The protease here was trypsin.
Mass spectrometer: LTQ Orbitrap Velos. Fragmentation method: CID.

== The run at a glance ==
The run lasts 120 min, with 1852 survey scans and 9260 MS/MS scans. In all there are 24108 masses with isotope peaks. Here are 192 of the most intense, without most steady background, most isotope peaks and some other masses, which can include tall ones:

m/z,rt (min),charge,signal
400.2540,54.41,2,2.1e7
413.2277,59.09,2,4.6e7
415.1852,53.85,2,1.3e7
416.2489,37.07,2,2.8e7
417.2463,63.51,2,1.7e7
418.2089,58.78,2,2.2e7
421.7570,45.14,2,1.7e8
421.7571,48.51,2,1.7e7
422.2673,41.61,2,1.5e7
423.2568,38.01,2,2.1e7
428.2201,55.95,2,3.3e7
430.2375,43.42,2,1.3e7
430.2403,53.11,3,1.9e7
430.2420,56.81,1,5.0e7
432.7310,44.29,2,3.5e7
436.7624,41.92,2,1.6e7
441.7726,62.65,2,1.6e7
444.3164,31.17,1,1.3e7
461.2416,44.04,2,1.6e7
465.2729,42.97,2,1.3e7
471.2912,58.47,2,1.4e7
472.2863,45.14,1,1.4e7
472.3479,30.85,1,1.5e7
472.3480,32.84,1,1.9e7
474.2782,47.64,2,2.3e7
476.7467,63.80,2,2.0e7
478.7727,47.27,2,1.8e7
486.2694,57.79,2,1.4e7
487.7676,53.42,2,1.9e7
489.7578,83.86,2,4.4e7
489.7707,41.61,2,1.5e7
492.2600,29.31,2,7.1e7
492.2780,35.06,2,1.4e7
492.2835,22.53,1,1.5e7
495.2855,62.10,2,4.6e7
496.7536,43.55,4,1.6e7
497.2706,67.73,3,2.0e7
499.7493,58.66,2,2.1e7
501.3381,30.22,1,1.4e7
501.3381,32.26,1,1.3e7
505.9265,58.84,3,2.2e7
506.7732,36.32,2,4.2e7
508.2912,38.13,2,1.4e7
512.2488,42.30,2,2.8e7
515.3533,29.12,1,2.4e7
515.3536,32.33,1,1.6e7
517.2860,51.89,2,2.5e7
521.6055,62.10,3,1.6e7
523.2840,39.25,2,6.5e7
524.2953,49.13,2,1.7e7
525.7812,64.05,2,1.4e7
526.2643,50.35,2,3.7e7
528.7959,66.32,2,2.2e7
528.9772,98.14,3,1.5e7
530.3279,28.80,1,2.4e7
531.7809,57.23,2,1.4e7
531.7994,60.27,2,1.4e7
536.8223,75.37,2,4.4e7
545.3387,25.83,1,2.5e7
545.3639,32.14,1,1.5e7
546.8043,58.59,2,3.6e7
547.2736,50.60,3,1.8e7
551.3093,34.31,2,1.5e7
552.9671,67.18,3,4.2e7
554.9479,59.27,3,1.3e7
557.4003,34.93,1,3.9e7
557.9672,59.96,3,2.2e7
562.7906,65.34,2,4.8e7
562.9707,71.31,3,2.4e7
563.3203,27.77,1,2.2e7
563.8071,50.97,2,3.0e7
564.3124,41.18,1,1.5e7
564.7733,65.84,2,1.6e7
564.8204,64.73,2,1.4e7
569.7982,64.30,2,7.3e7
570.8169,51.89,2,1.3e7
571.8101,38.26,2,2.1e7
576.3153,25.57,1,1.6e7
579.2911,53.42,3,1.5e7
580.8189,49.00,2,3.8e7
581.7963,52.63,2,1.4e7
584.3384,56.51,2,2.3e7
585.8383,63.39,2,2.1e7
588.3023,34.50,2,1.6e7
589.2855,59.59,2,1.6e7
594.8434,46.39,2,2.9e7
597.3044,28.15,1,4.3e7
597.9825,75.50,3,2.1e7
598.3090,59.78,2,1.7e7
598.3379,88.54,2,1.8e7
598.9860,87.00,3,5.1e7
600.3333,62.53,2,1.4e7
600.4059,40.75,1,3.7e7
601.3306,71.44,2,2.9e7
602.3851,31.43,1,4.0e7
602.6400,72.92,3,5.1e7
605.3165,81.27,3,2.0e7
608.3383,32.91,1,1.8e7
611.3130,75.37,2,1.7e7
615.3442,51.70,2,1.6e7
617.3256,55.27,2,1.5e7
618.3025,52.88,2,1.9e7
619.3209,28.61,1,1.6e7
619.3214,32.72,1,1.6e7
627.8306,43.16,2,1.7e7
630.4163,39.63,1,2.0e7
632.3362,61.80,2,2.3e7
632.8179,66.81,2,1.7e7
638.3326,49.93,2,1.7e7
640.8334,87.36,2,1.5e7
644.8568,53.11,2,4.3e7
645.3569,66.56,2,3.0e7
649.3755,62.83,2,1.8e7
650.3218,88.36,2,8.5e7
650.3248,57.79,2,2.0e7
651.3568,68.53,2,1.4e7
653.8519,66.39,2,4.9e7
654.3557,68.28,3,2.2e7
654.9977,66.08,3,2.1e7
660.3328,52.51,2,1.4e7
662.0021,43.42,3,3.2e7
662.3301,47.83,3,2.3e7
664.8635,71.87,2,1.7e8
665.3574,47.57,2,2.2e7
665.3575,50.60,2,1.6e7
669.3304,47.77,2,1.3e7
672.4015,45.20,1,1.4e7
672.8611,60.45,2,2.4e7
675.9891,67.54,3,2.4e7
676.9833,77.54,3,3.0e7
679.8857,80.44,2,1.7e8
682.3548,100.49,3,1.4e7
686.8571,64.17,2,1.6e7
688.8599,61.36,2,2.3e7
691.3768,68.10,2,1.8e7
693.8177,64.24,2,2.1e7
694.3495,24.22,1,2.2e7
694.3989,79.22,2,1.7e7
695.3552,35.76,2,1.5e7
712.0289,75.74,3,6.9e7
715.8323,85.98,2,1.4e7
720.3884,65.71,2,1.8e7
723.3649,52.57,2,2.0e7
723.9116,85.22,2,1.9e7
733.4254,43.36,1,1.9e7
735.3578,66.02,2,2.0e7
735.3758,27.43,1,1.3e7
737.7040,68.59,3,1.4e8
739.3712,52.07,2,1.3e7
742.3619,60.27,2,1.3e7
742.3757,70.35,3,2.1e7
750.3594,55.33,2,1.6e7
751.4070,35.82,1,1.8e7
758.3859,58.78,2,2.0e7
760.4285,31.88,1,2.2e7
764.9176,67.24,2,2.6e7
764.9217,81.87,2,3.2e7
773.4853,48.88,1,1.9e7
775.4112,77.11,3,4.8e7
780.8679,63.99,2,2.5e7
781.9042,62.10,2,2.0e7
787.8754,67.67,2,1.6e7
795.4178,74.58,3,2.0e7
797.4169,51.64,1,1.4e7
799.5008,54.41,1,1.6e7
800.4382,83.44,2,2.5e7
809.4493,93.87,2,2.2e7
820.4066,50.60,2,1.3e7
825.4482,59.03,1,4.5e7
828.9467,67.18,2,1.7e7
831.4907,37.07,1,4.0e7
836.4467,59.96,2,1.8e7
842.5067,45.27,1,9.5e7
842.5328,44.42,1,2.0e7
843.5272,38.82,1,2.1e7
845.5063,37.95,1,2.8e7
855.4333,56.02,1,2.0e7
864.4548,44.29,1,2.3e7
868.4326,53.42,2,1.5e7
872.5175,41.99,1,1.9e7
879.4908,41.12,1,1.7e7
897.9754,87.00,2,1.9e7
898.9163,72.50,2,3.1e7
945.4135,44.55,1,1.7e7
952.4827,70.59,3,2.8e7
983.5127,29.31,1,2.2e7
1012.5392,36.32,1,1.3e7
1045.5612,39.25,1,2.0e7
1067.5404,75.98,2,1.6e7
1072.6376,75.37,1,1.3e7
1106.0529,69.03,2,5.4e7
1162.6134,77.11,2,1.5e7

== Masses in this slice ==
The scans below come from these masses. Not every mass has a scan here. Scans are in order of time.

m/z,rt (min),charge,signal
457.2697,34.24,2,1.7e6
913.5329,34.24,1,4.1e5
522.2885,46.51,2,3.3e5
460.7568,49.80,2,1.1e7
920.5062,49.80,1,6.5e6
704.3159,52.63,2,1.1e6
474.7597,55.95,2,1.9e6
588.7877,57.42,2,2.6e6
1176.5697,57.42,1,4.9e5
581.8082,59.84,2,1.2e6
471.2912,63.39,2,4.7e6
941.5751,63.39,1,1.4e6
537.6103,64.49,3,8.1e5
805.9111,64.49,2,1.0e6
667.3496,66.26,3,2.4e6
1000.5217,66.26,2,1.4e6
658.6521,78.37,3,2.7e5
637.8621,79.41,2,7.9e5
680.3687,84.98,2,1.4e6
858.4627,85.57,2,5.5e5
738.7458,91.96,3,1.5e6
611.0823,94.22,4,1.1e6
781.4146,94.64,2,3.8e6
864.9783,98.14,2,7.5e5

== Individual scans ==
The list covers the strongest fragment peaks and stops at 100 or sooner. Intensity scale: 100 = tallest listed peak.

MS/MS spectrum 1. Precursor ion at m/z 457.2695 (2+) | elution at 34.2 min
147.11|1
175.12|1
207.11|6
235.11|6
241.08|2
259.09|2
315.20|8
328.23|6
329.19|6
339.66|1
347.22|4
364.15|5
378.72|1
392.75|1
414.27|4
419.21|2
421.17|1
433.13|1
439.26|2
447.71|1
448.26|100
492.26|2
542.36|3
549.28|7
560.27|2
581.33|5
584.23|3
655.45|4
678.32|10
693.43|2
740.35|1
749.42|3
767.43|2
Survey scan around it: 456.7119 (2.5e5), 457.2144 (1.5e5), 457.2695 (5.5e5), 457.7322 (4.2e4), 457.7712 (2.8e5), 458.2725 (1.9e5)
Rank 1: EEIKVPAK [99%]
Peak identities: y1 = 147.11 | y3 = 315.20 | y4 = 414.27 | y5 = 542.36 | y6 = 655.45 | y6^2+ = 328.23 | y7^2+ = 392.75 | b2 = 259.09 | b7 = 767.43 | b2-18 = 241.08 | b5-18 = 581.33 | b7-18 = 749.42 | prec-18^2+ = 448.26

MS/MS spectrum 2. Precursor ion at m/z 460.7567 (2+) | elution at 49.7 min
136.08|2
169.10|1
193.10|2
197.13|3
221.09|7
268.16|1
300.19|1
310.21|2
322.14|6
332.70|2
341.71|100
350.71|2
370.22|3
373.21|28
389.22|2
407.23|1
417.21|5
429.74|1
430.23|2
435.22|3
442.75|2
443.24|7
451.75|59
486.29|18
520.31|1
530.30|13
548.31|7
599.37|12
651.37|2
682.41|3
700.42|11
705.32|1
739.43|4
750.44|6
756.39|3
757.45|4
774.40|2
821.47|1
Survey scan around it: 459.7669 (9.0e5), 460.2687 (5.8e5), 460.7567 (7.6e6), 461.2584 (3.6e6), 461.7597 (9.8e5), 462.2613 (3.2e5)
Rank 1: YGTLLPEK [99%]
Peak identities: y3 = 373.21 | y4 = 486.29 | y5 = 599.37 | y5^2+ = 300.19 | y6 = 700.42 | y6^2+ = 350.71 | b2 = 221.09 | b3 = 322.14 | b4 = 435.22 | b5 = 548.31 | b7 = 774.40 | y6-18 = 682.41 | y6-18^2+ = 341.71 | y7-18 = 739.43 | y7-18^2+ = 370.22 | b4-18 = 417.21 | b5-18 = 530.30 | b7-18 = 756.39 | a2 = 193.10 | a4 = 407.23 | a5 = 520.31 | prec-18^2+ = 451.75 | imm(Y) = 136.08

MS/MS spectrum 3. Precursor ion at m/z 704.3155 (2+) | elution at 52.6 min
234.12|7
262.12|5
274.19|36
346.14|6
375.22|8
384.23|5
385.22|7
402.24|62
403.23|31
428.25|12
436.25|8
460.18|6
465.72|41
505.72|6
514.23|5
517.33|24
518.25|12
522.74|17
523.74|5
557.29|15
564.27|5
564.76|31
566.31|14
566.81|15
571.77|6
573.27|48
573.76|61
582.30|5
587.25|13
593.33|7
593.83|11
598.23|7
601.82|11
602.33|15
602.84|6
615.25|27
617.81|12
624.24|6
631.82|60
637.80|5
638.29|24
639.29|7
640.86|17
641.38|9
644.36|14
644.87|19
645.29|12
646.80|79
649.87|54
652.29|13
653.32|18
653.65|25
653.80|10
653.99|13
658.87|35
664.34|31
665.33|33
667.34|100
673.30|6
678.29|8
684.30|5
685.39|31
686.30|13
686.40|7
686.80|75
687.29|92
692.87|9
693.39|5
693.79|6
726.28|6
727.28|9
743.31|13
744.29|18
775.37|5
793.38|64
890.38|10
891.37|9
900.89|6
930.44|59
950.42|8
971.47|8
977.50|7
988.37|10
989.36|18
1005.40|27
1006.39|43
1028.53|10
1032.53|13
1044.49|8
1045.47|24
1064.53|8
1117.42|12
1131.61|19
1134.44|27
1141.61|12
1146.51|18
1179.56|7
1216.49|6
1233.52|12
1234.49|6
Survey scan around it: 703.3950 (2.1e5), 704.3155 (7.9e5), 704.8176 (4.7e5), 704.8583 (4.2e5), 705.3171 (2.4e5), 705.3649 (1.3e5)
Rank 1: N[Deamidated]FTNHQ[Deamidated]FDQVR [70%] / N[Deamidated]FTNHQFDQ[Deamidated]VR [10%] / NFTN[Deamidated]HQ[Deamidated]FDQVR [10%] / NFTN[Deamidated]HQFDQ[Deamidated]VR [5%]
Too few site-determining ions to place the modification firmly.
Peak identities, taking the likeliest candidate: y2 = 274.19 | y3 = 402.24 | y5 = 664.34 | y6 = 793.38 | y7 = 930.44 | y7^2+ = 465.72 | y8 = 1044.49 | y8^2+ = 522.74 | y9^2+ = 573.27 | y10^2+ = 646.80 | b5 = 615.25 | b6 = 744.29 | b7 = 891.37 | b8 = 1006.39 | b9 = 1134.44 | b10 = 1233.52 | y3-18 = 384.23 | y3-17 = 385.22 | y6-18 = 775.37 | y8-17^2+ = 514.23 | y9-18^2+ = 564.27 | y9-17^2+ = 564.76 | y10-18^2+ = 637.80 | y10-17^2+ = 638.29 | b3-18 = 346.14 | b4-18 = 460.18 | b5-17 = 598.23 | b6-18 = 726.28 | b8-18 = 988.37 | b8-17 = 989.36 | b9-17 = 1117.42 | b10-17 = 1216.49 | a5 = 587.25

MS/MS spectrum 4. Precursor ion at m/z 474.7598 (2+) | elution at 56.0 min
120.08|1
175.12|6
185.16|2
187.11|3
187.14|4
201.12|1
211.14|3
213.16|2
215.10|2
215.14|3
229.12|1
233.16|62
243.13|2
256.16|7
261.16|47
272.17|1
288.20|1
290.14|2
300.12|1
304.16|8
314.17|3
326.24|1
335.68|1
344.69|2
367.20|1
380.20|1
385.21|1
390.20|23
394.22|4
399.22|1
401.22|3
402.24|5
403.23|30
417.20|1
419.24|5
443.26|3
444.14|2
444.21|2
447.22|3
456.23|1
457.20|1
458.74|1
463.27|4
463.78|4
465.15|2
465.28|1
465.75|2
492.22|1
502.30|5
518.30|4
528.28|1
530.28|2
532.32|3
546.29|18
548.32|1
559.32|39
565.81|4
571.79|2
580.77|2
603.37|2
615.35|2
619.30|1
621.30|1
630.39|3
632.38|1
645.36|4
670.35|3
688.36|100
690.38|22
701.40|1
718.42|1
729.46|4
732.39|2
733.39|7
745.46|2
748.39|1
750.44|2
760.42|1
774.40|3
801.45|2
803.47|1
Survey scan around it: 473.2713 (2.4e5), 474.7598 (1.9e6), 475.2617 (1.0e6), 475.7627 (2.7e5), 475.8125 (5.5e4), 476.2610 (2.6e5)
Rank 1: FLEGVVER [99%]
Peak identities: y1 = 175.12 | y2 = 304.16 | y3 = 403.23 | y4 = 502.30 | y5 = 559.32 | y6 = 688.36 | y6^2+ = 344.69 | y7 = 801.45 | y7^2+ = 401.22 | b2 = 261.16 | b3 = 390.20 | b4 = 447.22 | b5 = 546.29 | b6 = 645.36 | b7 = 774.40 | y6-18 = 670.35 | y6-18^2+ = 335.68 | b5-18 = 528.28 | a2 = 233.16 | a5 = 518.30 | prec-18^2+ = 465.75 | int. VE-28 = 201.12 | int. LE-28 = 215.14 | int. VE = 229.12 | int. LE = 243.13 | int. GVV = 256.16 | int. EGVV = 385.21 | imm(F) = 120.08

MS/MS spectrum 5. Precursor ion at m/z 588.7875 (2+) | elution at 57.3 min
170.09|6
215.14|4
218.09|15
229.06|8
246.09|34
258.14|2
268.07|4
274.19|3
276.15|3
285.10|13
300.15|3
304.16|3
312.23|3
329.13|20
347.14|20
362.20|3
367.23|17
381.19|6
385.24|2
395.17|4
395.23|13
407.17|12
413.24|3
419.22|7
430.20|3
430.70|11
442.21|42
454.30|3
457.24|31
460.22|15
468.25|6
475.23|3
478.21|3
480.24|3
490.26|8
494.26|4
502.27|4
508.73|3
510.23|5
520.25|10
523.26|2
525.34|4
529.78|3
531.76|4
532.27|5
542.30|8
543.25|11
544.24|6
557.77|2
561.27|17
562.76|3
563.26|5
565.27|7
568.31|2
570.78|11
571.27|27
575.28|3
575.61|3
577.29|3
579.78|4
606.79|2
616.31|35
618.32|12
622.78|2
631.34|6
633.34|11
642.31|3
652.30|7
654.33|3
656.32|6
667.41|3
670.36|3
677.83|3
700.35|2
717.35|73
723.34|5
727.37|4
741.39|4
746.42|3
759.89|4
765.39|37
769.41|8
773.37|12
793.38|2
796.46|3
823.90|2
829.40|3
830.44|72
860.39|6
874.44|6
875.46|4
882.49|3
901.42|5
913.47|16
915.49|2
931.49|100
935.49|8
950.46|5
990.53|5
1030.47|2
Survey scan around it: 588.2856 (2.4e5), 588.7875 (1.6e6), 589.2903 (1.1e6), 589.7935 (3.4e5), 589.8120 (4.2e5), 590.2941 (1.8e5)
Rank 1: NMTITPGWEK [99%]
Peak identities: y2 = 276.15 | y5 = 616.31 | y6 = 717.35 | y7 = 830.44 | y8 = 931.49 | y9^2+ = 531.76 | b2 = 246.09 | b3 = 347.14 | b4 = 460.22 | b5 = 561.27 | b8 = 901.42 | y2-18 = 258.14 | y8-18 = 913.47 | y8-18^2+ = 457.24 | b2-17 = 229.06 | b3-18 = 329.13 | b4-18 = 442.21 | b5-17 = 544.24 | a2 = 218.09 | prec-18^2+ = 579.78 | int. TI = 215.14 | int. TITP = 413.24

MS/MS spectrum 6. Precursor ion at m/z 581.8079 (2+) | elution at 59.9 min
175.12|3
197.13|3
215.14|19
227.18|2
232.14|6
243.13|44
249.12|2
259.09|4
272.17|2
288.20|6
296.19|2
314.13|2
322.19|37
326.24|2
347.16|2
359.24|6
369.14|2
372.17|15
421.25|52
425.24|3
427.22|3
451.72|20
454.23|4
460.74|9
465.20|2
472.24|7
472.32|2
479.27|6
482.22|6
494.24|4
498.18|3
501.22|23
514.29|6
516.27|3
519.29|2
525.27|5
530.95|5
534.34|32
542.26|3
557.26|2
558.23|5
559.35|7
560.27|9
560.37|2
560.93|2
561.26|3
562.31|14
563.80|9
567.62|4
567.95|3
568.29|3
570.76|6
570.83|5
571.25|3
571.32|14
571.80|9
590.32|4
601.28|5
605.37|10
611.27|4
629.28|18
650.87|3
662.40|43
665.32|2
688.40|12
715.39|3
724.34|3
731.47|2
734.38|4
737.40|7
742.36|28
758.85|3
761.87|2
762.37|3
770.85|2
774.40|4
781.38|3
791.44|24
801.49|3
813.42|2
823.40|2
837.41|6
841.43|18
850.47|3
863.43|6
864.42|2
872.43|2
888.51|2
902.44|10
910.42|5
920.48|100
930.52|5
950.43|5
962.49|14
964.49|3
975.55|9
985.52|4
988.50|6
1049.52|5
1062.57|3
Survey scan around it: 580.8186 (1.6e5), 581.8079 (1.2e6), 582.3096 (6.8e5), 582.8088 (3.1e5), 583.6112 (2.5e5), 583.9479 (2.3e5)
Rank 1: IEEEGAIVFR [99%]
Peak identities: y1 = 175.12 | y2 = 322.19 | y3 = 421.25 | y4 = 534.34 | y5 = 605.37 | y6 = 662.40 | y7 = 791.44 | y8 = 920.48 | y8^2+ = 460.74 | y9 = 1049.52 | y9^2+ = 525.27 | b2 = 243.13 | b3 = 372.17 | b4 = 501.22 | b6 = 629.28 | b7 = 742.36 | b8 = 841.43 | b9 = 988.50 | b6-18 = 611.27 | b7-18 = 724.34 | a2 = 215.14 | a6 = 601.28 | int. EE = 259.09

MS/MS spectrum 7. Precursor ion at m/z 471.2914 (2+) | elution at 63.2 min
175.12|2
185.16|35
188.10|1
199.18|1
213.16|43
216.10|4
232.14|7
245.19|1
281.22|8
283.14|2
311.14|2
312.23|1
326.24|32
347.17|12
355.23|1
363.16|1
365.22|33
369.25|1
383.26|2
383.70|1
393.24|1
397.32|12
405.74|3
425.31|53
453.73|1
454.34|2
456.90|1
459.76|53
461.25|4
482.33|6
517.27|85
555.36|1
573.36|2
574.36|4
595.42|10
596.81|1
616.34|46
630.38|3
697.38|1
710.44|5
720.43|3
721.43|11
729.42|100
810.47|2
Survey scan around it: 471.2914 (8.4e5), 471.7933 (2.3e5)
Rank 1: LVIVGLDGR [99%]
Peak identities: y1 = 175.12 | y2 = 232.14 | y3 = 347.17 | y5 = 517.27 | y6 = 616.34 | y7 = 729.42 | y7^2+ = 365.22 | b2 = 213.16 | b3 = 326.24 | b4 = 425.31 | b5 = 482.33 | b6 = 595.42 | b7 = 710.44 | y8-18^2+ = 405.74 | a2 = 185.16 | a4 = 397.32 | a5 = 454.34 | int. VIV = 312.23 | int. VIVG = 369.25 | int. IVGL = 383.26

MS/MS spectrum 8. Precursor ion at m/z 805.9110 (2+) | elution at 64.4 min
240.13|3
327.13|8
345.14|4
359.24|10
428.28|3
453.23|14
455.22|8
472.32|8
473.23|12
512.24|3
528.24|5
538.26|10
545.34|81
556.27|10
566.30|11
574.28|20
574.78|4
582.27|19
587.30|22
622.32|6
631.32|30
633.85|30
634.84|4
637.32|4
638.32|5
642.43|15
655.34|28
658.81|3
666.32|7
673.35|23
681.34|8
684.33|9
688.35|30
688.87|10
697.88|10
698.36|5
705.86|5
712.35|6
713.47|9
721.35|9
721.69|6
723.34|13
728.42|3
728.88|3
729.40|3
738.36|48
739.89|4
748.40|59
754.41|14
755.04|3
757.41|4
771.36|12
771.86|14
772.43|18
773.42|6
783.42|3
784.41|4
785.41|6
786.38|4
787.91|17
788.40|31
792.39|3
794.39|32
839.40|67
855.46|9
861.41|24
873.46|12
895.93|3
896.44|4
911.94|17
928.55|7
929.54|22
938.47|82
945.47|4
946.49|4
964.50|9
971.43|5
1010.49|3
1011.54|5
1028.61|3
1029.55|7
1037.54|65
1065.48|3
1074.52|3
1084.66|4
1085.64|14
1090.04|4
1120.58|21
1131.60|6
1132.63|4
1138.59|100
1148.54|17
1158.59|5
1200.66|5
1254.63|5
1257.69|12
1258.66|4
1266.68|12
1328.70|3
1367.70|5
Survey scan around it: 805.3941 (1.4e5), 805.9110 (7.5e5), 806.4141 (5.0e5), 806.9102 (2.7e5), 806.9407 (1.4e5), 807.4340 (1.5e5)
Rank 1: DTQKTVVTGVEMFR [99%]
Peak identities: y3 = 453.23 | y4 = 582.27 | y5 = 681.34 | y6 = 738.36 | y7 = 839.40 | y8 = 938.47 | y9 = 1037.54 | y10 = 1138.59 | y11 = 1266.68 | y11^2+ = 633.85 | y12^2+ = 697.88 | y13^2+ = 748.40 | b3 = 345.14 | b4 = 473.23 | b5 = 574.28 | b6 = 673.35 | b8 = 873.46 | b10 = 1029.55 | b11 = 1158.59 | y10-18 = 1120.58 | y12-18^2+ = 688.87 | y13-17^2+ = 739.89 | b3-18 = 327.13 | b4-18 = 455.22 | b5-18 = 556.27 | b6-18 = 655.34 | b7-18 = 754.41 | b8-18 = 855.46 | b10-18 = 1011.54 | int. KTVV = 428.28

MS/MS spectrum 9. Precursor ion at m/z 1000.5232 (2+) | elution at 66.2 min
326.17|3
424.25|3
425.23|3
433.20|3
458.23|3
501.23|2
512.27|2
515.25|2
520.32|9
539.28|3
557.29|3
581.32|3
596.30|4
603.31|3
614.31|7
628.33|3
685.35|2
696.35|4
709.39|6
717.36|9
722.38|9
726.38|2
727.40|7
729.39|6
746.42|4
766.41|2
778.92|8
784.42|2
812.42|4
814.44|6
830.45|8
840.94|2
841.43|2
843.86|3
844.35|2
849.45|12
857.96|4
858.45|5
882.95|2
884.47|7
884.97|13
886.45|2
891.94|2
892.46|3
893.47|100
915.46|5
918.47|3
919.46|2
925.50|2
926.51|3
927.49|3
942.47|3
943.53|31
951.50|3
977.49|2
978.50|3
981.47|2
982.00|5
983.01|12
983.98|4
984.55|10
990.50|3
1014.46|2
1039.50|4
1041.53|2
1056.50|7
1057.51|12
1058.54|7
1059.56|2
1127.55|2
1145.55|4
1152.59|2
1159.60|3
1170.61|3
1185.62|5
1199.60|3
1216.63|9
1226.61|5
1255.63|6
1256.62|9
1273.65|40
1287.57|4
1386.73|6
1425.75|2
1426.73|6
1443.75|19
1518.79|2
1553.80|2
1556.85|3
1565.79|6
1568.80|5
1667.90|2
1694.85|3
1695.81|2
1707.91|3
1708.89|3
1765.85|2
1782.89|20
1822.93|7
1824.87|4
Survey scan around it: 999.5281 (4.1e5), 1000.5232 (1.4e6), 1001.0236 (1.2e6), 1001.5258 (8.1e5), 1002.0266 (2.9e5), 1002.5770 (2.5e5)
Rank 1: VDASALGIGGTDILNRNDAK [99%]
Peak identities: y5 = 603.31 | y6 = 717.36 | y7 = 830.45 | y8 = 943.53 | y10 = 1159.60 | y11 = 1216.63 | y12 = 1273.65 | y13 = 1386.73 | y14 = 1443.75 | y14^2+ = 722.38 | y15^2+ = 778.92 | y16^2+ = 814.44 | y17^2+ = 857.96 | y18^2+ = 893.47 | b6 = 557.29 | b7 = 614.31 | b8 = 727.40 | b9 = 784.42 | b10 = 841.43 | b12 = 1057.51 | b18 = 1782.89 | b18^2+ = 891.94 | y7-18 = 812.42 | y8-17 = 926.51 | y9-17 = 1041.53 | y11-17 = 1199.60 | y12-18 = 1255.63 | y12-17 = 1256.62 | y12-18^2+ = 628.33 | y13-17^2+ = 685.35 | y14-18 = 1425.75 | y14-17 = 1426.73 | y17-17^2+ = 849.45 | y18-18^2+ = 884.47 | y18-17^2+ = 884.97 | b6-18 = 539.28 | b7-18 = 596.30 | b8-18 = 709.39 | b9-18 = 766.41 | b12-18 = 1039.50 | b13-18 = 1152.59 | b18-17 = 1765.85 | b18-18^2+ = 882.95 | b19-18^2+ = 918.47 | y17^2+ M+1 = 858.45

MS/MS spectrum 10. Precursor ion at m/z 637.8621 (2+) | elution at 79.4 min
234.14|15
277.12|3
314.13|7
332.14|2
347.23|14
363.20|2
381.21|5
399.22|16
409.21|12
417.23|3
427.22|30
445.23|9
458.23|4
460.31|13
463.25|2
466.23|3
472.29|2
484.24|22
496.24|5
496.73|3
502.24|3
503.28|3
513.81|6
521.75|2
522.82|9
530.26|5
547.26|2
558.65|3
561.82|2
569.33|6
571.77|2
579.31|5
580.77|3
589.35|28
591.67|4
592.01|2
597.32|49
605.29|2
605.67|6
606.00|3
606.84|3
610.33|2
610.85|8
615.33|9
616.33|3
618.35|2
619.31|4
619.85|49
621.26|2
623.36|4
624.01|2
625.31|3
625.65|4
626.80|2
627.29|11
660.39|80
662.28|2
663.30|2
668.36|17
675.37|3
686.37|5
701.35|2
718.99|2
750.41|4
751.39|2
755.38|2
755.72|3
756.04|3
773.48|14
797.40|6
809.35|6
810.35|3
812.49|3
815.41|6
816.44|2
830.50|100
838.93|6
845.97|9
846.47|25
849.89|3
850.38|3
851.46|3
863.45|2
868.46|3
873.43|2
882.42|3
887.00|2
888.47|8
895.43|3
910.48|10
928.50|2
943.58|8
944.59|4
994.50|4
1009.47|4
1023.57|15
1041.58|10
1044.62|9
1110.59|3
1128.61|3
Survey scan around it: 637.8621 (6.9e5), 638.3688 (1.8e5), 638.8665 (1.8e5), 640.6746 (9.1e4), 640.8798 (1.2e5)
Rank 1: ETTIGLAEILSK [99%]
Peak identities: y2 = 234.14 | y3 = 347.23 | y4 = 460.31 | y5 = 589.35 | y6 = 660.39 | y7 = 773.48 | y8 = 830.50 | y9 = 943.58 | y9^2+ = 472.29 | y10 = 1044.62 | y10^2+ = 522.82 | b3 = 332.14 | b4 = 445.23 | b5 = 502.24 | b6 = 615.33 | b7 = 686.37 | b8 = 815.41 | b9 = 928.50 | b10 = 1041.58 | b11 = 1128.61 | y8-18 = 812.49 | y10-18^2+ = 513.81 | b3-18 = 314.13 | b4-18 = 427.22 | b5-18 = 484.24 | b6-18 = 597.32 | b7-18 = 668.36 | b8-18 = 797.40 | b9-18 = 910.48 | b10-18 = 1023.57 | b11-18 = 1110.59 | a4 = 417.23

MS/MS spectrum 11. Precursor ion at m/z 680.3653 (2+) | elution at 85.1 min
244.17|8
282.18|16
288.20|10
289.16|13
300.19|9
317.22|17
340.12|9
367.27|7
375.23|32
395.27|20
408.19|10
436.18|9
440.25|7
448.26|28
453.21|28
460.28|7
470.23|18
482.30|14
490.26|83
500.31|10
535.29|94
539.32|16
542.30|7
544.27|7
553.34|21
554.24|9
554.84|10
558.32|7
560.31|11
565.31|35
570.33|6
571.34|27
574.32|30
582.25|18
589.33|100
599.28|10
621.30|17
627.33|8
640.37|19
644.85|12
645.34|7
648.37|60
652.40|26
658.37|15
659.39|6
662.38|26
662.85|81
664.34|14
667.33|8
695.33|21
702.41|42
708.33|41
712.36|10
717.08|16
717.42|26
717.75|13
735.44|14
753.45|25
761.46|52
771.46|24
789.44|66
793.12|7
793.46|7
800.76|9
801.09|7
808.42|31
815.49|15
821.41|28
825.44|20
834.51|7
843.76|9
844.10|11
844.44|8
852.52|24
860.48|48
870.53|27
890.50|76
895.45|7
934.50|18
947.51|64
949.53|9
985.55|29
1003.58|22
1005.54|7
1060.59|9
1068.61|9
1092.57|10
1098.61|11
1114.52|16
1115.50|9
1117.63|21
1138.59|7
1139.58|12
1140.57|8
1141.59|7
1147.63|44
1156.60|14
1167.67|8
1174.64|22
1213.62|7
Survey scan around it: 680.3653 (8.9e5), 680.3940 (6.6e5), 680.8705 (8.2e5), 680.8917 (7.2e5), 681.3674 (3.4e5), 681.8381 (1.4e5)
Rank 1: ANGNLQ[Deamidated]ILSMLGK [99%]
Peak identities: y3 = 317.22 | y4 = 448.26 | y5 = 535.29 | y6 = 648.37 | y7 = 761.46 | y8 = 890.50 | y9 = 1003.58 | y10 = 1117.63 | y11 = 1174.64 | y12^2+ = 644.85 | b5 = 470.23 | b6 = 599.28 | b7 = 712.36 | b8 = 825.44 | b11 = 1156.60 | b12 = 1213.62 | y3-17 = 300.19 | b4-17 = 340.12 | b5-17 = 453.21 | b6-17 = 582.25 | b7-17 = 695.33 | b8-17 = 808.42 | b9-17 = 895.45 | b11-18 = 1138.59 | b11-17 = 1139.58

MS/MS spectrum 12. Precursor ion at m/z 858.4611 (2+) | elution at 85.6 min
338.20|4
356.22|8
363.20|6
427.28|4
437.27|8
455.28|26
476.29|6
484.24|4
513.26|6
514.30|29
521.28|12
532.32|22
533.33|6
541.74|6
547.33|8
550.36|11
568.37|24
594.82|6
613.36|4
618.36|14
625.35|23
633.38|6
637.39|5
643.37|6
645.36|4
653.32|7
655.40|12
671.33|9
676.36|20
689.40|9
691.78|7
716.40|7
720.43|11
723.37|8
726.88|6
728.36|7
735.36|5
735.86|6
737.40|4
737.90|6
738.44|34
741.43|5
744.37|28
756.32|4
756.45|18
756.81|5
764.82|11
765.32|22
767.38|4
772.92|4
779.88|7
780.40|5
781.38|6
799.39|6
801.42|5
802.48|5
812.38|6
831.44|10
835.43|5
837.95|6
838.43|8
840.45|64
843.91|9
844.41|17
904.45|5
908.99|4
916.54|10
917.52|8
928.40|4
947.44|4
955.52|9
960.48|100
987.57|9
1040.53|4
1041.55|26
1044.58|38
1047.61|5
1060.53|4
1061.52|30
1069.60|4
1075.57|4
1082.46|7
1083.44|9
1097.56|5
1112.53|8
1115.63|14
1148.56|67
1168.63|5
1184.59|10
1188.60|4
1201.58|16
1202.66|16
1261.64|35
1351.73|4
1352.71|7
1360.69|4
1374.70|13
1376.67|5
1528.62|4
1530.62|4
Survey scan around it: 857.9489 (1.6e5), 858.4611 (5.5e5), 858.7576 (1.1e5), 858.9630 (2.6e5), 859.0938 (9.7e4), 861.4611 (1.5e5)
Rank 1: EILVISTPDDTPLFR [99%]
Peak identities: y4 = 532.32 | y5 = 633.38 | y8 = 960.48 | y9 = 1061.52 | y10 = 1148.56 | y11 = 1261.64 | y13^2+ = 737.40 | b3 = 356.22 | b4 = 455.28 | b5 = 568.37 | b6 = 655.40 | b7 = 756.45 | b11 = 1184.59 | b3-18 = 338.20 | b4-18 = 437.27 | b5-18 = 550.36 | b6-18 = 637.39 | b7-18 = 738.44 | y13^2+ M+1 = 737.90

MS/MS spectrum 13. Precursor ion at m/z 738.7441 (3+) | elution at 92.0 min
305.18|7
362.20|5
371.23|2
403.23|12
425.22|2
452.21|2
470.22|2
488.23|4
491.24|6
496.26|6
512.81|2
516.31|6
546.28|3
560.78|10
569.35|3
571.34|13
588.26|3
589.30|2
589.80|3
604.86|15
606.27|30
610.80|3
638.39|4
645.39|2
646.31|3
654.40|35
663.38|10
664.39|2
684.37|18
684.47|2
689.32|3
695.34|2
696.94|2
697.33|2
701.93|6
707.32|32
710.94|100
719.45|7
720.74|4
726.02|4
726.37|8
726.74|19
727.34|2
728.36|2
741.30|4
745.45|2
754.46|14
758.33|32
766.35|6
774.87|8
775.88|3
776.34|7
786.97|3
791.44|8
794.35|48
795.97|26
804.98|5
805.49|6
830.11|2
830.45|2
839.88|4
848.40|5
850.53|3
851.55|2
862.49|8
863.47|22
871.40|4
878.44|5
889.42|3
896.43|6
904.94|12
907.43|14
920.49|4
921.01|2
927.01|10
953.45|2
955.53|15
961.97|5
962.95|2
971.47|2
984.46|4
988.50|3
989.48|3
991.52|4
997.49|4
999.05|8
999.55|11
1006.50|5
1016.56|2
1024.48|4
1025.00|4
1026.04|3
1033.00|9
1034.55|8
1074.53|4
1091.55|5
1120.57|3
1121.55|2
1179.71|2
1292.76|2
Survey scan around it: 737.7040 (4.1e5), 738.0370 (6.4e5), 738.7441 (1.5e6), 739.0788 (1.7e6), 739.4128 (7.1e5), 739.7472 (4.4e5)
Rank 1: SIQ[Deamidated]LKPVGTVLAVLSTDEGSAK [90%]
Peak identities: y3 = 305.18 | y4 = 362.20 | y5 = 491.24 | y6 = 606.27 | y7 = 707.32 | y8 = 794.35 | y9 = 907.43 | y10 = 1006.50 | b5 = 571.34 | b10^2+ = 512.81 | b11^2+ = 569.35 | b12^2+ = 604.86 | b13^2+ = 654.40 | b14^2+ = 710.94 | b15^2+ = 754.46 | b16^2+ = 804.98 | b17^2+ = 862.49 | b18^2+ = 927.01 | b19^2+ = 955.53 | b20^2+ = 999.05 | y6-18 = 588.26 | y8-18 = 776.34 | y9-18 = 889.42 | y10-18 = 988.50 | y10-17 = 989.48 | b13-18^2+ = 645.39 | b14-18^2+ = 701.93 | b15-18^2+ = 745.45 | b16-18^2+ = 795.97 | b21-17^2+ = 1026.04 | int. Q[Deamidated]LK = 371.23 | b16^2+ M+1 = 805.49 | b20^2+ M+1 = 999.55

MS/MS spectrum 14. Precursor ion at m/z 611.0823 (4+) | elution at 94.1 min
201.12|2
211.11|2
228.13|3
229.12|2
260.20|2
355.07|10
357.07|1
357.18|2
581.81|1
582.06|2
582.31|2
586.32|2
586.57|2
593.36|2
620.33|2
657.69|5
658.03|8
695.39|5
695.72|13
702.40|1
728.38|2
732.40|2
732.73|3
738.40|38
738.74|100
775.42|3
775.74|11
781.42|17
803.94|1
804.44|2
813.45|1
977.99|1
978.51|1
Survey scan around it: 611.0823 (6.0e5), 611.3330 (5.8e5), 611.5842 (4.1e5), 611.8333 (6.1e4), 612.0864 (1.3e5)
Rank 1: VQEILTARDDN[Deamidated]EILKALEQ[Deamidated]LK [75%]
Peak identities: y2 = 260.20 | y6 = 702.40 | y10^2+ = 593.36 | y16^3+ = 620.33 | y17^3+ = 658.03 | y18^3+ = 695.72 | y19^3+ = 738.74 | y20^3+ = 781.42 | y20^4+ = 586.32 | b2 = 228.13 | b3 = 357.18 | b2-17 = 211.11 | b7-17 = 738.40 | y20^4+ M+1 = 586.57

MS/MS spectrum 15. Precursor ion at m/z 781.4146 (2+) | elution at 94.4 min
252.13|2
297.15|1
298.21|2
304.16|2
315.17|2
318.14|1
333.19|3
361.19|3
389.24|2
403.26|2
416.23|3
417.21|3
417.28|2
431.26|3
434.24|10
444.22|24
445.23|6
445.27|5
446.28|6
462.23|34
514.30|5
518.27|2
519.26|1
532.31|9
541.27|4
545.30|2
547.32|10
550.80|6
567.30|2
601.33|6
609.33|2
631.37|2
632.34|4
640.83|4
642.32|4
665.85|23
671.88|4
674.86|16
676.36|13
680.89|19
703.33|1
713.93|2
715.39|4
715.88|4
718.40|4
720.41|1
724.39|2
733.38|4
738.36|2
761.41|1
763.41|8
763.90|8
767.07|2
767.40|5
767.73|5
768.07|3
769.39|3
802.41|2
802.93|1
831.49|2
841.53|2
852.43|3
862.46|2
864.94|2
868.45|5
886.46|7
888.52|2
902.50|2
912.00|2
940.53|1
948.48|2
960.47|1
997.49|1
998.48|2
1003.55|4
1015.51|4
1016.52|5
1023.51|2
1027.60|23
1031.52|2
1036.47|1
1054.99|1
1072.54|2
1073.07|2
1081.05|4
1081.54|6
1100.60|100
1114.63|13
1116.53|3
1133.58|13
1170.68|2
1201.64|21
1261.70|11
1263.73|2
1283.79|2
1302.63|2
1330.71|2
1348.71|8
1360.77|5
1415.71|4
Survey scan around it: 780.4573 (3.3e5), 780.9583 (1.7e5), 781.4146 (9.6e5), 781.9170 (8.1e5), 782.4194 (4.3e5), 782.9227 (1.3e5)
Rank 1: GGVFTPDLVETWIK [99%]
Peak identities: y3 = 446.28 | y4 = 547.32 | y5 = 676.36 | y7 = 888.52 | y8 = 1003.55 | y9 = 1100.60 | y9^2+ = 550.80 | y10 = 1201.64 | y10^2+ = 601.33 | y11 = 1348.71 | y11^2+ = 674.86 | y12^2+ = 724.39 | b4 = 361.19 | b5 = 462.23 | b9 = 886.46 | b10 = 1015.51 | b12 = 1302.63 | b13 = 1415.71 | y11-18 = 1330.71 | y11-18^2+ = 665.85 | y12-18^2+ = 715.39 | y12-17^2+ = 715.88 | b5-18 = 444.22 | b6-18 = 541.27 | b8-18 = 769.39 | b9-18 = 868.45 | b10-18 = 997.49 | a4 = 333.19 | a5 = 434.24 | b10 M+1 = 1016.52

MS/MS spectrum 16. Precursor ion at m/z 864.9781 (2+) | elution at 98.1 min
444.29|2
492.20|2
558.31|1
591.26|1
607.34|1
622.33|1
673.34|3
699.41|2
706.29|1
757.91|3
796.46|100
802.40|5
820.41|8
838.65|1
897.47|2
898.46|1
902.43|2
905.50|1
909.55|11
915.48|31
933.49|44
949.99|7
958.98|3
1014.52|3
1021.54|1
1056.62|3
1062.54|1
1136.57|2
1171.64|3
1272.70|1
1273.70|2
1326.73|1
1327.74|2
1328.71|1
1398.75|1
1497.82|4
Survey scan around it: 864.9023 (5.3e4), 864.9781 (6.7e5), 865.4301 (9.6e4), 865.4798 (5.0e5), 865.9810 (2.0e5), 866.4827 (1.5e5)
Rank 1: TIELTDFLPPSALVGR [99%]
Peak identities: y4 = 444.29 | y7 = 699.41 | y8 = 796.46 | y9 = 909.55 | y10 = 1056.62 | y11 = 1171.64 | y12 = 1272.70 | y14^2+ = 757.91 | b5 = 558.31 | b6 = 673.34 | b7 = 820.41 | b8 = 933.49 | b13 = 1398.75 | b14 = 1497.82 | b7-18 = 802.40 | b8-18 = 915.48 | y12 M+1 = 1273.70

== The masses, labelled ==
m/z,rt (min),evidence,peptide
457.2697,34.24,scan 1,EEIKVPAK
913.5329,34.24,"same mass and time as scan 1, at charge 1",EEIKVPAK
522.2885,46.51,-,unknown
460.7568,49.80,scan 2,YGTLLPEK
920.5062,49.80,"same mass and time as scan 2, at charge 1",YGTLLPEK
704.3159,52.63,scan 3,N[Deamidated]FTNHQ[Deamidated]FDQVR (site uncertain)
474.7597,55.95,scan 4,FLEGVVER
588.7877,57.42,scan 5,NMTITPGWEK
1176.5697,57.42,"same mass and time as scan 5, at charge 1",NMTITPGWEK
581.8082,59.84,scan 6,IEEEGAIVFR
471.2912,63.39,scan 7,LVIVGLDGR
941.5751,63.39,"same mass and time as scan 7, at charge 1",LVIVGLDGR
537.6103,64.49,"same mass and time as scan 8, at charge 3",DTQKTVVTGVEMFR
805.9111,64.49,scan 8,DTQKTVVTGVEMFR
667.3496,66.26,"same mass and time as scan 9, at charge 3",VDASALGIGGTDILNRNDAK
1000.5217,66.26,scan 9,VDASALGIGGTDILNRNDAK
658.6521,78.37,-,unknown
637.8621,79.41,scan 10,ETTIGLAEILSK
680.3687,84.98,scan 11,ANGNLQ[Deamidated]ILSMLGK
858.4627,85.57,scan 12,EILVISTPDDTPLFR
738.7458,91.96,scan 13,SIQ[Deamidated]LKPVGTVLAVLSTDEGSAK
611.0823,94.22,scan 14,VQEILTARDDN[Deamidated]EILKALEQ[Deamidated]LK (uncertain)
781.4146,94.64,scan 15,GGVFTPDLVETWIK
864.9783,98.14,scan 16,TIELTDFLPPSALVGR